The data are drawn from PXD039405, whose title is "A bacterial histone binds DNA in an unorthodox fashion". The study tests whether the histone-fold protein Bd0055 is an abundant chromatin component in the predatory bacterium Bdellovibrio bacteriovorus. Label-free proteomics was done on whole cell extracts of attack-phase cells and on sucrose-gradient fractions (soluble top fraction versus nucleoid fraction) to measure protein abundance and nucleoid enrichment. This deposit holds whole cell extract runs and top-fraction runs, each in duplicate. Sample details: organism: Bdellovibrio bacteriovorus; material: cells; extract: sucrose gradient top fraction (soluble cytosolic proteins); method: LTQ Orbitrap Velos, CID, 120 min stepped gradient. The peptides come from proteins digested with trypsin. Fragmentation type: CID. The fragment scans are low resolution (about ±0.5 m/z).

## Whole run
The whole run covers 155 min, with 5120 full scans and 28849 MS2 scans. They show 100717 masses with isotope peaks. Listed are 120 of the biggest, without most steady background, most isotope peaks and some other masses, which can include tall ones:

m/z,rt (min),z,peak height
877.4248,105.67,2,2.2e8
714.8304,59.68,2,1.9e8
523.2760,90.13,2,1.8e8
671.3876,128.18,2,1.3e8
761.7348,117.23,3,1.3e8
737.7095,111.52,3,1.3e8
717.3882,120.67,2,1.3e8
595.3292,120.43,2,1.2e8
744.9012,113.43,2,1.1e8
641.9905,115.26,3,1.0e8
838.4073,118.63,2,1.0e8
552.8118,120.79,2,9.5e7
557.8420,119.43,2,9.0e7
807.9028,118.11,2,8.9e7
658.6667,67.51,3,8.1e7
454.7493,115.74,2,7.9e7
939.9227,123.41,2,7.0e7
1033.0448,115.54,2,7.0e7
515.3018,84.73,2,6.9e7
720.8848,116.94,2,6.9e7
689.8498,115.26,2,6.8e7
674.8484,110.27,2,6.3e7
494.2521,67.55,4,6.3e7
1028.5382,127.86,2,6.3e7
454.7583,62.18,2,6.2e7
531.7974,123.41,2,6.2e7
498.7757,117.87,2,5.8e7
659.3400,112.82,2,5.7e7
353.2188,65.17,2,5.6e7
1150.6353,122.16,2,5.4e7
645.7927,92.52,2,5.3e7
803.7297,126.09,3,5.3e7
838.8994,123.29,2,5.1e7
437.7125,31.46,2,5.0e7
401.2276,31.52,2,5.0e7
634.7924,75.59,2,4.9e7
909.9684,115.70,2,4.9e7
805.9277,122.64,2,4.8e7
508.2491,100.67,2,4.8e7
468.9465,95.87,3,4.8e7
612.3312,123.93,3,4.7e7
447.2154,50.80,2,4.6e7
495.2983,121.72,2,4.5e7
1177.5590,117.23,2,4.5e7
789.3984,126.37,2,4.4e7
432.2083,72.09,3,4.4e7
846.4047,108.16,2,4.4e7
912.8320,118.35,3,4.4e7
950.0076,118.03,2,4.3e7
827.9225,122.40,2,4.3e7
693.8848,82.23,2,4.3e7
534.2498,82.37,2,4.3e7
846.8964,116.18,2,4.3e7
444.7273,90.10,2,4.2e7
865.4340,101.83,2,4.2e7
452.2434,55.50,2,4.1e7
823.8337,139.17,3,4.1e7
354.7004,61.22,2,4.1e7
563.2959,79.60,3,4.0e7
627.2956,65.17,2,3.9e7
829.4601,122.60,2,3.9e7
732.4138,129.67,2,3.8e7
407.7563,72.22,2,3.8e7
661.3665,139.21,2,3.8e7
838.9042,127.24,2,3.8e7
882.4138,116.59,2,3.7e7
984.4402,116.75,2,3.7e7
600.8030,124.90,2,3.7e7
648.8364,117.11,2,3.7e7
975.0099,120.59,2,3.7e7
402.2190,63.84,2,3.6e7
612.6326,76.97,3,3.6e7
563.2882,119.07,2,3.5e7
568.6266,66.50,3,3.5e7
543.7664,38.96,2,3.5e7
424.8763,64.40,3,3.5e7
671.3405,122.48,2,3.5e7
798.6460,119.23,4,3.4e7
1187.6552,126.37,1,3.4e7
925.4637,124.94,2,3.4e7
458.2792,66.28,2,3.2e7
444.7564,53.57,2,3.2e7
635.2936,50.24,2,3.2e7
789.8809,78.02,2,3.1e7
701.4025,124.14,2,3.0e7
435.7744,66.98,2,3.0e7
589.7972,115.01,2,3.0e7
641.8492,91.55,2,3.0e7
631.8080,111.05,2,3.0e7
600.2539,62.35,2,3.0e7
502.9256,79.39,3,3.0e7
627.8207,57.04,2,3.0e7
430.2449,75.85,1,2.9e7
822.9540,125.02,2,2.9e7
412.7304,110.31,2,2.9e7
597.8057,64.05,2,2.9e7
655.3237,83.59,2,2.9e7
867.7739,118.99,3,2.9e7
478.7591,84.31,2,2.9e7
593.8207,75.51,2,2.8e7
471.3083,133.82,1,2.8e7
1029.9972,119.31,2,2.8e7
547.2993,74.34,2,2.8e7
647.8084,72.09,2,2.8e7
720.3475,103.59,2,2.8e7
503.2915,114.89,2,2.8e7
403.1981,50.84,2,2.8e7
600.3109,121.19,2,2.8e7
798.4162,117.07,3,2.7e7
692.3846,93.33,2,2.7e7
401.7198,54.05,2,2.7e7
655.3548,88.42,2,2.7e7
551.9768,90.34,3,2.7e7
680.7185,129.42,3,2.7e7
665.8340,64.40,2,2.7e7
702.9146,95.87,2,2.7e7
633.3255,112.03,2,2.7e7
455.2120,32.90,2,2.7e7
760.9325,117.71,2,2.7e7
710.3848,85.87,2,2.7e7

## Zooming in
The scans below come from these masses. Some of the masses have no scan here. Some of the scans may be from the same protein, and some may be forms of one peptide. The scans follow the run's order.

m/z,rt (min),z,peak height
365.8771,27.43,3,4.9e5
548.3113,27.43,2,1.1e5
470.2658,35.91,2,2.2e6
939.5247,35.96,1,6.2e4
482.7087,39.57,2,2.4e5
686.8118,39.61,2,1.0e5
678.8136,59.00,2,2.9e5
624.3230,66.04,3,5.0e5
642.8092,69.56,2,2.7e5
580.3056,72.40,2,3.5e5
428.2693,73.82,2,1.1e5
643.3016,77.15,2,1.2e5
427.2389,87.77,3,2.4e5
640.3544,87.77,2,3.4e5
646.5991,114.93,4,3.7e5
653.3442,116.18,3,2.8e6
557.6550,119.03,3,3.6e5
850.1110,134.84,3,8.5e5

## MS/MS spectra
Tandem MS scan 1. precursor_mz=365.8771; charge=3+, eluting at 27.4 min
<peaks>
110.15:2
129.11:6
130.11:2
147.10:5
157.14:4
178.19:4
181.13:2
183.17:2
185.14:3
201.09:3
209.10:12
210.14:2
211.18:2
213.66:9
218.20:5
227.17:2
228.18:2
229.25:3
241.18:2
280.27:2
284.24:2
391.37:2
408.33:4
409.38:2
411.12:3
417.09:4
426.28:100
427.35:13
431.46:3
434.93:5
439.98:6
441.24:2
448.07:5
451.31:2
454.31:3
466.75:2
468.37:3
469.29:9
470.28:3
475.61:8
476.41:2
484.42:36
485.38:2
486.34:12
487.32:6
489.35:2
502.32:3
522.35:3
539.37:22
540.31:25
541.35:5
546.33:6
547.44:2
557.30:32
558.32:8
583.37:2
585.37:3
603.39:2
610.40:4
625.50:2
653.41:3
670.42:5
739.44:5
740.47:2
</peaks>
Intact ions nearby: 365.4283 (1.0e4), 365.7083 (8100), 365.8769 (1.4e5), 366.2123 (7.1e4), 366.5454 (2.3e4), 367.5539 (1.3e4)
Fragment annotation:
- 110.15: imm H
- 129.11: y_1-H2O
- 147.10: y_1
- 211.18: b_2-NH3
- 213.66: y_4(2+)
- 218.20: y_2
- 228.18: b_2
- 426.28: y_4
- 427.35: y_4 M+1
- 434.93: y_8(2+)
- 469.29: b_4-NH3
- 470.28: b_4-NH3 M+1
- 484.42: y_9(2+)
- 486.34: b_4
- 539.37: y_5
- 540.31: b_5-NH3
- 541.35: b_5-NH3 M+1
- 557.30: b_5
- 558.32: b_5 M+1
- 610.40: y_6
- 670.42: b_6
- 739.44: y_7
- 740.47: y_7 M+1
Peptide: KVEEAIAHAK (high, 99%)

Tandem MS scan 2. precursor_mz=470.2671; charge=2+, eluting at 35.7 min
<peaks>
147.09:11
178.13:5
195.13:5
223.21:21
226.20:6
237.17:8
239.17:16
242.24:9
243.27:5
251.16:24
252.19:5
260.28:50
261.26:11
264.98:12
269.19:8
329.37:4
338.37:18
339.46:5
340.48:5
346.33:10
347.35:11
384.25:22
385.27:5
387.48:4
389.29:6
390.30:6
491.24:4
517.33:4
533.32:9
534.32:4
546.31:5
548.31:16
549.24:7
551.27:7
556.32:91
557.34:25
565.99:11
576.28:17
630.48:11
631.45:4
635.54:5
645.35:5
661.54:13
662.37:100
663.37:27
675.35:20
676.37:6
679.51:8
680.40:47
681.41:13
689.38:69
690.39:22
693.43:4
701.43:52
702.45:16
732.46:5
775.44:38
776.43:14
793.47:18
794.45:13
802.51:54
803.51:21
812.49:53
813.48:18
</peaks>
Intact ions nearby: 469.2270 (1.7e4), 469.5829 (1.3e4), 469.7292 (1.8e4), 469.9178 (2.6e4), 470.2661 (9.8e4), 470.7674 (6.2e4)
Fragment annotation:
- 147.09: y_1
- 239.17: b_2
- 242.24: y_2-H2O
- 260.28: y_2
- 389.29: y_3
- 517.33: y_4
- 533.32: b_5-H2O
- 551.27: b_5
- 630.48: y_5
- 631.45: y_5 M+1
- 662.37: b_6-H2O
- 680.40: b_6
- 681.41: b_6 M+1
- 701.43: y_6
- 702.45: y_6 M+1
- 775.44: b_7-H2O
- 793.47: b_7
- 802.51: y_7
- 803.51: y_7 M+1
Peptide: HTALQEIK (high, 99%)

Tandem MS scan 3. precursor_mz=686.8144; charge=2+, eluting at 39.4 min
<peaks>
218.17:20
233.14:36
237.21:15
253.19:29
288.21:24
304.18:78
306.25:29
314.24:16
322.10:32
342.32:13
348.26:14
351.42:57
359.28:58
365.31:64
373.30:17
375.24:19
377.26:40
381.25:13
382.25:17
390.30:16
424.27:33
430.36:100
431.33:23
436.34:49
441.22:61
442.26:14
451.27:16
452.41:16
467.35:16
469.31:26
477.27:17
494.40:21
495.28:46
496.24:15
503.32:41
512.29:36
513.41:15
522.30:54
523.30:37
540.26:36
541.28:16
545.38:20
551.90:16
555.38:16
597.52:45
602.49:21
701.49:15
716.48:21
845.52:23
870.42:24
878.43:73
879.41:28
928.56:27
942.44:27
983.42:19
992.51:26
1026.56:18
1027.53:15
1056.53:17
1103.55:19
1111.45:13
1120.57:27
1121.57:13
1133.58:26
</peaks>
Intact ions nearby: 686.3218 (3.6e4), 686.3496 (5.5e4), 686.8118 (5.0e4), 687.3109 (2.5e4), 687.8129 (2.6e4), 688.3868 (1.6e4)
Fragment annotation:
- 253.19: b_2
- 373.30: y_3-NH3
- 381.25: b_3
- 390.30: y_3
- 503.32: y_4
- 602.49: y_5
- 716.48: y_6
- 845.52: y_7
- 870.42: b_7
- 983.42: b_8
- 992.51: y_8
- 1103.55: y_9-NH3
- 1111.45: b_9
- 1120.57: y_9
- 1121.57: y_9 M+1
Peptide: DHQM[Oxidation]ENVLQDK (fairly high, 90%)

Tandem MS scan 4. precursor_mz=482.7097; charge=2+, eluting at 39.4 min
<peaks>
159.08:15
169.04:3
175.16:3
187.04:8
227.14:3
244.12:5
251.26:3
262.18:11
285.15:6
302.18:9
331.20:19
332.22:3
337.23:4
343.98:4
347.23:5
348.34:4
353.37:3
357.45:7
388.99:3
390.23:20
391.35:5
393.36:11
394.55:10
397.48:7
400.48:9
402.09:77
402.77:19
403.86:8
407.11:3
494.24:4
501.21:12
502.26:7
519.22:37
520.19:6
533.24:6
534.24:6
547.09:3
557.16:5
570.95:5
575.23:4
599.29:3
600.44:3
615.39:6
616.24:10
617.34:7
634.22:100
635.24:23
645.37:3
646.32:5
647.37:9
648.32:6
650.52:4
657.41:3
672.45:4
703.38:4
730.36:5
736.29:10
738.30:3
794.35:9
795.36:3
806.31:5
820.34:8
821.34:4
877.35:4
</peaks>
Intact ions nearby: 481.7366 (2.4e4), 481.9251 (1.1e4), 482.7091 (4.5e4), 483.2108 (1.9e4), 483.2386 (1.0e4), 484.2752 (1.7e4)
Fragment annotation:
- 159.08: imm W
- 175.16: y_1
- 244.12: y_2-H2O
- 262.18: y_2
- 331.20: b_3
- 390.23: y_3
- 391.35: y_3 M+1
- 501.21: y_4-H2O
- 519.22: y_4
- 520.19: y_4 M+1
- 557.16: b_5-H2O
- 575.23: b_5
- 616.24: y_5-H2O
- 634.22: y_5
- 635.24: y_5 M+1
- 703.38: b_6
- 820.34: y_6
- 821.34: y_6 M+1
- 877.35: y_7
Peptide: SGWDEQSR (high, 99%)

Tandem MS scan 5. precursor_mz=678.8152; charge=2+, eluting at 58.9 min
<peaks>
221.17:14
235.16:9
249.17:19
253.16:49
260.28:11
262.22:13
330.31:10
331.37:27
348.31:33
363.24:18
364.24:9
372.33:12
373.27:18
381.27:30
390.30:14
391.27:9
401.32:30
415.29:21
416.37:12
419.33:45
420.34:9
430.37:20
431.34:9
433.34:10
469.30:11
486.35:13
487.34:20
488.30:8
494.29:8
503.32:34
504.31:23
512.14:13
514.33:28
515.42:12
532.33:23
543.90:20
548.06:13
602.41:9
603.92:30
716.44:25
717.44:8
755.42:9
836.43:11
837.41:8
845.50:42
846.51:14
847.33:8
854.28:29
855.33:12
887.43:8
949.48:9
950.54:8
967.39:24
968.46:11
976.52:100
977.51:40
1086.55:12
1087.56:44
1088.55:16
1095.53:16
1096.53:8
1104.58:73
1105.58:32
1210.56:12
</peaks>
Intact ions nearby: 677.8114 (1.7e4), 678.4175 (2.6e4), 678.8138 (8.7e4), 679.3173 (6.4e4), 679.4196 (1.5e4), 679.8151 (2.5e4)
Compared with scan 3, this peptide measures about 16.00 Da lighter. Shared peaks include that scan's b_2, b_3, y_3, y_4, y_5, y_6 and y_7. Moved by the same mass: that scan's b_7 to 854.28, b_8 to 967.39, b_9 to 1095.53, y_8 to 976.52, y_9 to 1104.58.
Fragment annotation:
- 235.16: b_2-H2O
- 253.16: b_2
- 262.22: y_2
- 363.24: b_3-H2O
- 381.27: b_3
- 390.30: y_3
- 486.35: y_4-NH3
- 494.29: b_4-H2O
- 503.32: y_4
- 512.14: b_4
- 602.41: y_5
- 716.44: y_6
- 717.44: y_6 M+1
- 755.42: b_6
- 836.43: b_7-H2O
- 845.50: y_7
- 846.51: y_7 M+1
- 854.28: b_7
- 855.33: b_7 M+1
- 949.48: b_8-H2O
- 967.39: b_8
- 968.46: b_8 M+1
- 976.52: y_8
- 977.51: y_8 M+1
- 1086.55: y_9-H2O
- 1087.56: y_9-NH3
- 1088.55: y_9-NH3 M+1
- 1095.53: b_9
- 1096.53: b_9 M+1
- 1104.58: y_9
- 1105.58: y_9 M+1
- 1210.56: b_10
Peptide: DHQMENVLQDK (high, 99%)

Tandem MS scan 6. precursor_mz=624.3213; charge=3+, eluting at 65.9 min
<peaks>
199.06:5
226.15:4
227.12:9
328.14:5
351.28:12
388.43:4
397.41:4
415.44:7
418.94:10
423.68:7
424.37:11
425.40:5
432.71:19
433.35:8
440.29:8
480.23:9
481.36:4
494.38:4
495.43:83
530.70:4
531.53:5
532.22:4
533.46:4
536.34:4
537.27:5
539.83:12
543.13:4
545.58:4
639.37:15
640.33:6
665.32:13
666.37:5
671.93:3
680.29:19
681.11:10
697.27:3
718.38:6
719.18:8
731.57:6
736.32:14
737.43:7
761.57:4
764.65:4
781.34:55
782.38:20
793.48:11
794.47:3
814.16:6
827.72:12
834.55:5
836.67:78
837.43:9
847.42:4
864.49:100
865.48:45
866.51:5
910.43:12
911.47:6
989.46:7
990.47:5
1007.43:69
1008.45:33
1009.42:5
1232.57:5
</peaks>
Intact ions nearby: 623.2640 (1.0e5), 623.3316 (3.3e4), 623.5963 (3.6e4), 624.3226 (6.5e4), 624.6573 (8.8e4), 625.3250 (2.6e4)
Fragment annotation:
- 351.28: y_3
- 397.41: b_8(2+)
- 432.71: b_9(2+)
- 480.23: y_4
- 494.38: b_5-NH3
- 495.43: y_9-H2O(2+)
- 539.83: y_10(2+)
- 639.37: b_6
- 640.33: b_6 M+1
- 680.29: y_6
- 718.38: b_7-H2O
- 731.57: y_14(2+)
- 736.32: b_7
- 737.43: b_7 M+1
- 781.34: y_7
- 782.38: y_7 M+1
- 793.48: b_8
- 794.47: b_8 M+1
- 834.55: b_16(2+)
- 836.67: y_16(2+)
- 847.42: b_9-NH3
- 864.49: b_9
- 865.48: b_9 M+1
- 910.43: y_8
- 911.47: y_8 M+1
- 989.46: y_9-H2O
- 1007.43: y_9
- 1008.45: y_9 M+1
- 1232.57: y_12
Peptide: AKPITQPGAPETAEEFGK (high, 99%)

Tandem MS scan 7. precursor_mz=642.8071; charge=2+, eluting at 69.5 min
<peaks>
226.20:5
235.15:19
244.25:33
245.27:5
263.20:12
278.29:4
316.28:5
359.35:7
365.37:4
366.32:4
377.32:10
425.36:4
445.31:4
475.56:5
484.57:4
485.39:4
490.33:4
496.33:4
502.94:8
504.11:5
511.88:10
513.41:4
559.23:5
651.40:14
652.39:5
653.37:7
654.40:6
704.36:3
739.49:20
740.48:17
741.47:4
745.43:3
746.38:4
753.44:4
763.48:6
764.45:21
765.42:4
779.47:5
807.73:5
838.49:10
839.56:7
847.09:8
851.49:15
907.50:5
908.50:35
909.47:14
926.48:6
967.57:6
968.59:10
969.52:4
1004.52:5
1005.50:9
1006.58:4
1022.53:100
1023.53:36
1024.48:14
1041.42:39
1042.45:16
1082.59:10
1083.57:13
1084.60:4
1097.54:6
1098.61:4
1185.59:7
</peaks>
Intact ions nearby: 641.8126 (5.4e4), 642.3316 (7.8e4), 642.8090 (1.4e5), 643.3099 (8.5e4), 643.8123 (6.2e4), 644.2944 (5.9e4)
Fragment annotation:
- 226.20: y_2-H2O
- 235.15: a_2
- 244.25: y_2
- 263.20: b_2
- 377.32: b_3
- 502.94: y_9-H2O(2+)
- 511.88: y_9(2+)
- 651.40: y_5
- 652.39: y_5 M+1
- 745.43: b_7-H2O
- 763.48: b_7
- 764.45: y_6
- 765.42: y_6 M+1
- 851.49: y_7
- 908.50: y_8
- 926.48: b_8
- 1004.52: y_9-H2O
- 1005.50: y_9-NH3
- 1006.58: y_9-NH3 M+1
- 1022.53: y_9
- 1023.53: y_9 M+1
- 1041.42: b_9
- 1042.45: b_9 M+1
- 1185.59: y_10
Peptide: VYNGSLEYDPK (high, 99%)

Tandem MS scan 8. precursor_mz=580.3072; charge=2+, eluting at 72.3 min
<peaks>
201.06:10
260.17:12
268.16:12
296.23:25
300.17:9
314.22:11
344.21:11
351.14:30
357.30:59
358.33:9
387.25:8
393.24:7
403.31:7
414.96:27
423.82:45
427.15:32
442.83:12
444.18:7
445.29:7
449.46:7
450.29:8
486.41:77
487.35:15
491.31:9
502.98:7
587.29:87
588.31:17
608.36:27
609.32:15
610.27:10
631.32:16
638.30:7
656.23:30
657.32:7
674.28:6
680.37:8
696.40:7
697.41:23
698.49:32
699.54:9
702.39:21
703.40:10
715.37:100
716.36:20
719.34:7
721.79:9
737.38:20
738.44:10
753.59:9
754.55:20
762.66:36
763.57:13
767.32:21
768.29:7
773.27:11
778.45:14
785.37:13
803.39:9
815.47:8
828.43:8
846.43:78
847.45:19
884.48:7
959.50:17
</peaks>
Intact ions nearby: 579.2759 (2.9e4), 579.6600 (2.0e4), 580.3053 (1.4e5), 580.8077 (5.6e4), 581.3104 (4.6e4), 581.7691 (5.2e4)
Fragment annotation:
- 201.06: b_2
- 260.17: y_2
- 296.23: b_3-H2O
- 314.22: b_3
- 357.30: y_3
- 423.82: y_7(2+)
- 427.15: b_4-H2O
- 445.29: b_4
- 486.41: y_4
- 487.35: y_4 M+1
- 587.29: y_5
- 588.31: y_5 M+1
- 656.23: b_6-H2O
- 674.28: b_6
- 697.41: y_6-H2O
- 715.37: y_6
- 716.36: y_6 M+1
- 785.37: b_7-H2O
- 803.39: b_7
- 828.43: y_7-H2O
- 846.43: y_7
- 847.45: y_7 M+1
- 959.50: y_8
Peptide: EAIMQTEPLK (high, 99%)

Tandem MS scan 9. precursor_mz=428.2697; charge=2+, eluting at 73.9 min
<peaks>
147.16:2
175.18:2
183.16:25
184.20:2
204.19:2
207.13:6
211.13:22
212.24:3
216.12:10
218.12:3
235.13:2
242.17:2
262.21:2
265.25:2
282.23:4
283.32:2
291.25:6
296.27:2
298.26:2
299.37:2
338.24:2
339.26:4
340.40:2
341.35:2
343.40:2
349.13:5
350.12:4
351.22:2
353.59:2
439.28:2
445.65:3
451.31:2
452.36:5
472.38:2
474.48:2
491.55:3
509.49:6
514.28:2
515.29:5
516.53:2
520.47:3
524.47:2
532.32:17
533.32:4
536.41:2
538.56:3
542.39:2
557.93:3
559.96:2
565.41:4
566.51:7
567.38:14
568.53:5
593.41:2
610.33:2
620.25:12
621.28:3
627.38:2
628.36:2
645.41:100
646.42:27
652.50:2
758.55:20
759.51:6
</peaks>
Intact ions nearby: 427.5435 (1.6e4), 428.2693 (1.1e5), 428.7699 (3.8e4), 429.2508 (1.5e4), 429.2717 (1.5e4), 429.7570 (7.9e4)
Fragment annotation:
- 147.16: y_1
- 183.16: a_2
- 204.19: y_2
- 211.13: b_2
- 291.25: y_3
- 296.27: a_3
- 452.36: b_4
- 514.28: y_5-H2O
- 515.29: y_5-NH3
- 532.32: y_5
- 533.32: y_5 M+1
- 565.41: b_5
- 627.38: y_6-H2O
- 645.41: y_6
- 646.42: y_6 M+1
- 652.50: b_6
- 758.55: y_7
- 759.51: y_7 M+1
Peptide: PLLQLSGK (high, 99%)

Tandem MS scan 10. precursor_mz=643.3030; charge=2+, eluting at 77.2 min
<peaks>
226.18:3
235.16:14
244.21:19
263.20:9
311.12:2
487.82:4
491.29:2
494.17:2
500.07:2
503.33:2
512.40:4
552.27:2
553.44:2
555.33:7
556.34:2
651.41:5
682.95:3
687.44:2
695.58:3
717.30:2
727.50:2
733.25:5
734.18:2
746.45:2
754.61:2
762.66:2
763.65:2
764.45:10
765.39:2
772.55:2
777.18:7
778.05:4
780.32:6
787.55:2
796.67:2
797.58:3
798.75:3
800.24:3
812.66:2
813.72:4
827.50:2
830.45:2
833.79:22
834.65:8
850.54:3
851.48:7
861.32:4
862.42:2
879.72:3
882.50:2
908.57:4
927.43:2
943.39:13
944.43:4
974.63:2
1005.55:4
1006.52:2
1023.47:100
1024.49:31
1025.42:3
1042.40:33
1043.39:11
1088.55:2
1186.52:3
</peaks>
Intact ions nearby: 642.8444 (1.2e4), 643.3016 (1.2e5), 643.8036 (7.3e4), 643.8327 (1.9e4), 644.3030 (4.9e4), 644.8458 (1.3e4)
Against scan 7, this peptide measures about 0.99 Da heavier. Shared peaks include scan 7's b_2, y_2, y_5, y_7 and y_8.
Fragment annotation:
- 226.18: y_2-H2O
- 235.16: a_2
- 244.21: y_2
- 263.20: b_2
- 512.40: y_9(2+)
- 651.41: y_5
- 764.45: y_6 or b_7
- 851.48: y_7
- 908.57: y_8
- 927.43: b_8
- 1005.55: y_9-H2O
- 1023.47: y_9
- 1024.49: y_9 M+1
- 1042.40: b_9
- 1043.39: b_9 M+1
- 1186.52: y_10
Peptide: VYN[Deamidated]GSLEYDPK (high, 98%)

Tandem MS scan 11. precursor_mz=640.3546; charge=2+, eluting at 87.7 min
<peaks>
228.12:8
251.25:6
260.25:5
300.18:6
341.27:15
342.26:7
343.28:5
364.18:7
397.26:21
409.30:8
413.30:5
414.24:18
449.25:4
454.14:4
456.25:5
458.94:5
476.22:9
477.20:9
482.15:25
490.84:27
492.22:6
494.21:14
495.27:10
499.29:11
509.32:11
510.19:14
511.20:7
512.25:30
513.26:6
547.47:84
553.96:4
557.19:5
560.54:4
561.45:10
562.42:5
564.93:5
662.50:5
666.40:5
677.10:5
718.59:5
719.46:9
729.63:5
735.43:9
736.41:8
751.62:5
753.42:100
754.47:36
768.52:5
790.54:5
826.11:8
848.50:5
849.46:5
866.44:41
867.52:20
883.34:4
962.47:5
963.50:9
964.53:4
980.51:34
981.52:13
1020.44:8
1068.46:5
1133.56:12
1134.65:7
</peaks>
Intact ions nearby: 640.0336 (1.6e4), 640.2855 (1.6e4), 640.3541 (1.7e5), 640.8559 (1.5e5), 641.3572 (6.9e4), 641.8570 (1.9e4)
Fragment annotation:
- 260.25: y_2
- 300.18: b_3
- 397.26: y_3
- 414.24: b_4
- 490.84: y_8(2+)
- 494.21: y_4-H2O
- 499.29: a_5
- 509.32: b_5-H2O
- 510.19: b_5-NH3
- 512.25: y_4
- 513.26: y_4 M+1
- 547.47: y_9(2+)
- 735.43: y_6-H2O
- 753.42: y_6
- 754.47: y_6 M+1
- 768.52: b_7
- 848.50: y_7-H2O
- 849.46: y_7-NH3
- 866.44: y_7
- 867.52: y_7 M+1
- 883.34: b_8
- 962.47: y_8-H2O
- 963.50: y_8-NH3
- 964.53: y_8-NH3 M+1
- 980.51: y_8
- 981.52: y_8 M+1
- 1020.44: b_9
- 1133.56: b_10
- 1134.65: b_10 M+1
Peptide: ADINLLQDHLK (high, 99%)

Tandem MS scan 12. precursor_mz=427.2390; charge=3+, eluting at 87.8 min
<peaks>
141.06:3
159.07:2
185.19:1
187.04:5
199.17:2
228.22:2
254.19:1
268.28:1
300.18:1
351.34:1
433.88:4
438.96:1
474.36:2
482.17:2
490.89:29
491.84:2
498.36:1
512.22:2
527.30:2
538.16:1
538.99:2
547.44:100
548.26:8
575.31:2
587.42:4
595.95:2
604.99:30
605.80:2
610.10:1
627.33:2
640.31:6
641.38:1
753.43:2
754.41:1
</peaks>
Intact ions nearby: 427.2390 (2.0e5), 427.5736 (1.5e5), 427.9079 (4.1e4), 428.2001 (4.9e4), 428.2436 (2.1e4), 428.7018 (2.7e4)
Same neutral mass as scan 11, in a different charge state and at about the same time. Recurring here: scan 11's y_4, y_6, y_8(2+) and y_9(2+).
Fragment annotation:
- 187.04: b_2
- 199.17: y_3(2+)
- 490.89: y_8(2+)
- 512.22: y_4
- 527.30: b_5
- 547.44: y_9(2+)
- 595.95: y_10-H2O(2+)
- 604.99: y_10(2+)
- 753.43: y_6
- 754.41: y_6 M+1
Peptide: ADINLLQDHLK (high, 99%)

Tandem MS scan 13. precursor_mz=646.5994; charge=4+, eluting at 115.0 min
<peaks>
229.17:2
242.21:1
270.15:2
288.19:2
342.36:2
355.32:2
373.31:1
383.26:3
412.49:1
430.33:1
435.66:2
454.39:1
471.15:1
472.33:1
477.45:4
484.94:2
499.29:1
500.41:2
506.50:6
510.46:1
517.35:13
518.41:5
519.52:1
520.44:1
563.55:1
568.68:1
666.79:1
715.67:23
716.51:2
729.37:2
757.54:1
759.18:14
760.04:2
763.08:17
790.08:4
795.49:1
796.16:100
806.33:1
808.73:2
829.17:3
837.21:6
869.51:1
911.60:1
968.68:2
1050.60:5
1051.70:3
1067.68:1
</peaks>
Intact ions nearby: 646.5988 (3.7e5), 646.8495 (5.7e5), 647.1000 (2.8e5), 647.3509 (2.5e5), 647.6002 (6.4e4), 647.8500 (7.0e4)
Fragment annotation:
- 355.32: b_4
- 477.45: y_12(3+)
- 484.94: b_10(2+)
- 506.50: y_13(3+)
- 715.67: y_12(2+)
- 759.18: y_13(2+)
- 763.08: y_21(3+)
- 796.16: y_22(3+)
- 837.21: y_15(2+)
- 1050.60: b_11-NH3
- 1051.70: b_11-NH3 M+1
Peptide: VVVGDRVSVGVSPYDPSHGLIQFR (fairly high, 90%)

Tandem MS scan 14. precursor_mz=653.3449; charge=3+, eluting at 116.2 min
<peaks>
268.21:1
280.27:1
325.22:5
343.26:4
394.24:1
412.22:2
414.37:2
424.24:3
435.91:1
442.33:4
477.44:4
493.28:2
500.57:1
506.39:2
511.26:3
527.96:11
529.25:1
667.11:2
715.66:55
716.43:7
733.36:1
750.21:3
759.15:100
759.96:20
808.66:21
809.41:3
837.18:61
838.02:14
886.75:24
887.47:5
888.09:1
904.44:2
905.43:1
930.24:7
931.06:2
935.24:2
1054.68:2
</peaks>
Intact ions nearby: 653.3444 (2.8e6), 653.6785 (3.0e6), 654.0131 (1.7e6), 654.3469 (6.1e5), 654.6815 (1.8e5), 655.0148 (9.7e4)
Against scan 13, the neutral mass is about 625.36 Da lighter. Recurring here: that scan's y_12(2+), y_12(3+), y_13(2+) and y_15(2+).
Fragment annotation:
- 325.22: b_4-H2O
- 343.26: b_4
- 414.37: a_5
- 424.24: b_5-H2O
- 442.33: b_5
- 477.44: y_12(3+)
- 511.26: b_6-H2O
- 527.96: y_9(2+)
- 667.11: y_11(2+)
- 715.66: y_12(2+)
- 759.15: y_13(2+)
- 808.66: y_14(2+)
- 837.18: y_15(2+)
- 886.75: y_16(2+)
- 930.24: y_17(2+)
- 1054.68: y_9
Peptide: VSVGVSPYDPSHGLIQFR (high, 99%)

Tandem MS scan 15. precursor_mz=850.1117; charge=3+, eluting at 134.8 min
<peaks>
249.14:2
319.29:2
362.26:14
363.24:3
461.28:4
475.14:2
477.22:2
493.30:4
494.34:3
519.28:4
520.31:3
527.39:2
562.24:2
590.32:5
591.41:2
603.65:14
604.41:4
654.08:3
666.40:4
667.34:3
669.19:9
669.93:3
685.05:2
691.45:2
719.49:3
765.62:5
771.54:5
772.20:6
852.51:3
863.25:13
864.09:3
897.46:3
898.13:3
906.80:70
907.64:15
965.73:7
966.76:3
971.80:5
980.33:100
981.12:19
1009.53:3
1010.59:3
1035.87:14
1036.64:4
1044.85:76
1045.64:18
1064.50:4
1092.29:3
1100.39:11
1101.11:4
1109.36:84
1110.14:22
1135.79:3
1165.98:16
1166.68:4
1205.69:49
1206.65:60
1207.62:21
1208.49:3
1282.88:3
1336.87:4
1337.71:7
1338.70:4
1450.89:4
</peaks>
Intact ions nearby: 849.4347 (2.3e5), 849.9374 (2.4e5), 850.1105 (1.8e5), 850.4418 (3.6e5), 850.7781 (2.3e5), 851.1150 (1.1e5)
Fragment annotation:
- 461.28: b_4
- 527.39: y_5
- 590.32: b_5
- 591.41: b_5 M+1
- 691.45: y_13(2+)
- 852.51: y_8
- 863.25: y_16(2+)
- 906.80: y_17(2+)
- 965.73: y_9
- 966.76: y_9 M+1
- 980.33: y_18(2+)
- 1035.87: y_19-H2O(2+) or y_19-NH3(2+)
- 1044.85: y_19(2+)
- 1064.50: y_10
- 1100.39: y_20-H2O(2+) or y_20-NH3(2+)
- 1109.36: y_20(2+)
- 1135.79: y_11
- 1165.98: y_21(2+)
- 1282.88: y_12
Peptide: AFIEEFSNNDVFAVITSHLGPLK (high, 99%)

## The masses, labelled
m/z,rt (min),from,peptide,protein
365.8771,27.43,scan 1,KVEEAIAHAK,mutS
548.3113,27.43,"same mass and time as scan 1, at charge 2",KVEEAIAHAK,mutS
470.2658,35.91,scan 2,HTALQEIK,mutS
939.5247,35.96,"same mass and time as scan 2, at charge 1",HTALQEIK,mutS
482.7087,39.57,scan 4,SGWDEQSR,mutS
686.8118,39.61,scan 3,DHQM[Oxidation]ENVLQDK,mutS
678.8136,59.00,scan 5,DHQMENVLQDK,mutS
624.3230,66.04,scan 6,AKPITQPGAPETAEEFGK,mutS
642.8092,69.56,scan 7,VYNGSLEYDPK,mutS
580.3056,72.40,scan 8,EAIMQTEPLK,mutS
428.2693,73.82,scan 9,PLLQLSGK,mutS
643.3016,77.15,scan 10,VYN[Deamidated]GSLEYDPK,mutS
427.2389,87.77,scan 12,ADINLLQDHLK,mutS
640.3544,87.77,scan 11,ADINLLQDHLK,mutS
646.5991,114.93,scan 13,VVVGDRVSVGVSPYDPSHGLIQFR,infA
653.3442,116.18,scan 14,VSVGVSPYDPSHGLIQFR,infA
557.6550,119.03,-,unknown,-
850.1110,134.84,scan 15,AFIEEFSNNDVFAVITSHLGPLK,mutS

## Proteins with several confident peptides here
- Scans 1, 2, 3, 4, 5, 6, 7, 8, 9, 10, 11, 12 and 15: 10 peptides of Endonuclease MutS2 (mutS, Q6MNH7). These scans cover residues 27-36, 171-181, 302-309, 426-467, 525-535, 573-582, 590-597 and 606-623 of its 776 residues.
- Scans 13 and 14: 2 peptides of Translation initiation factor IF-1 (infA, Q6MPA6). These scans cover residues 47-70 of its 72 residues.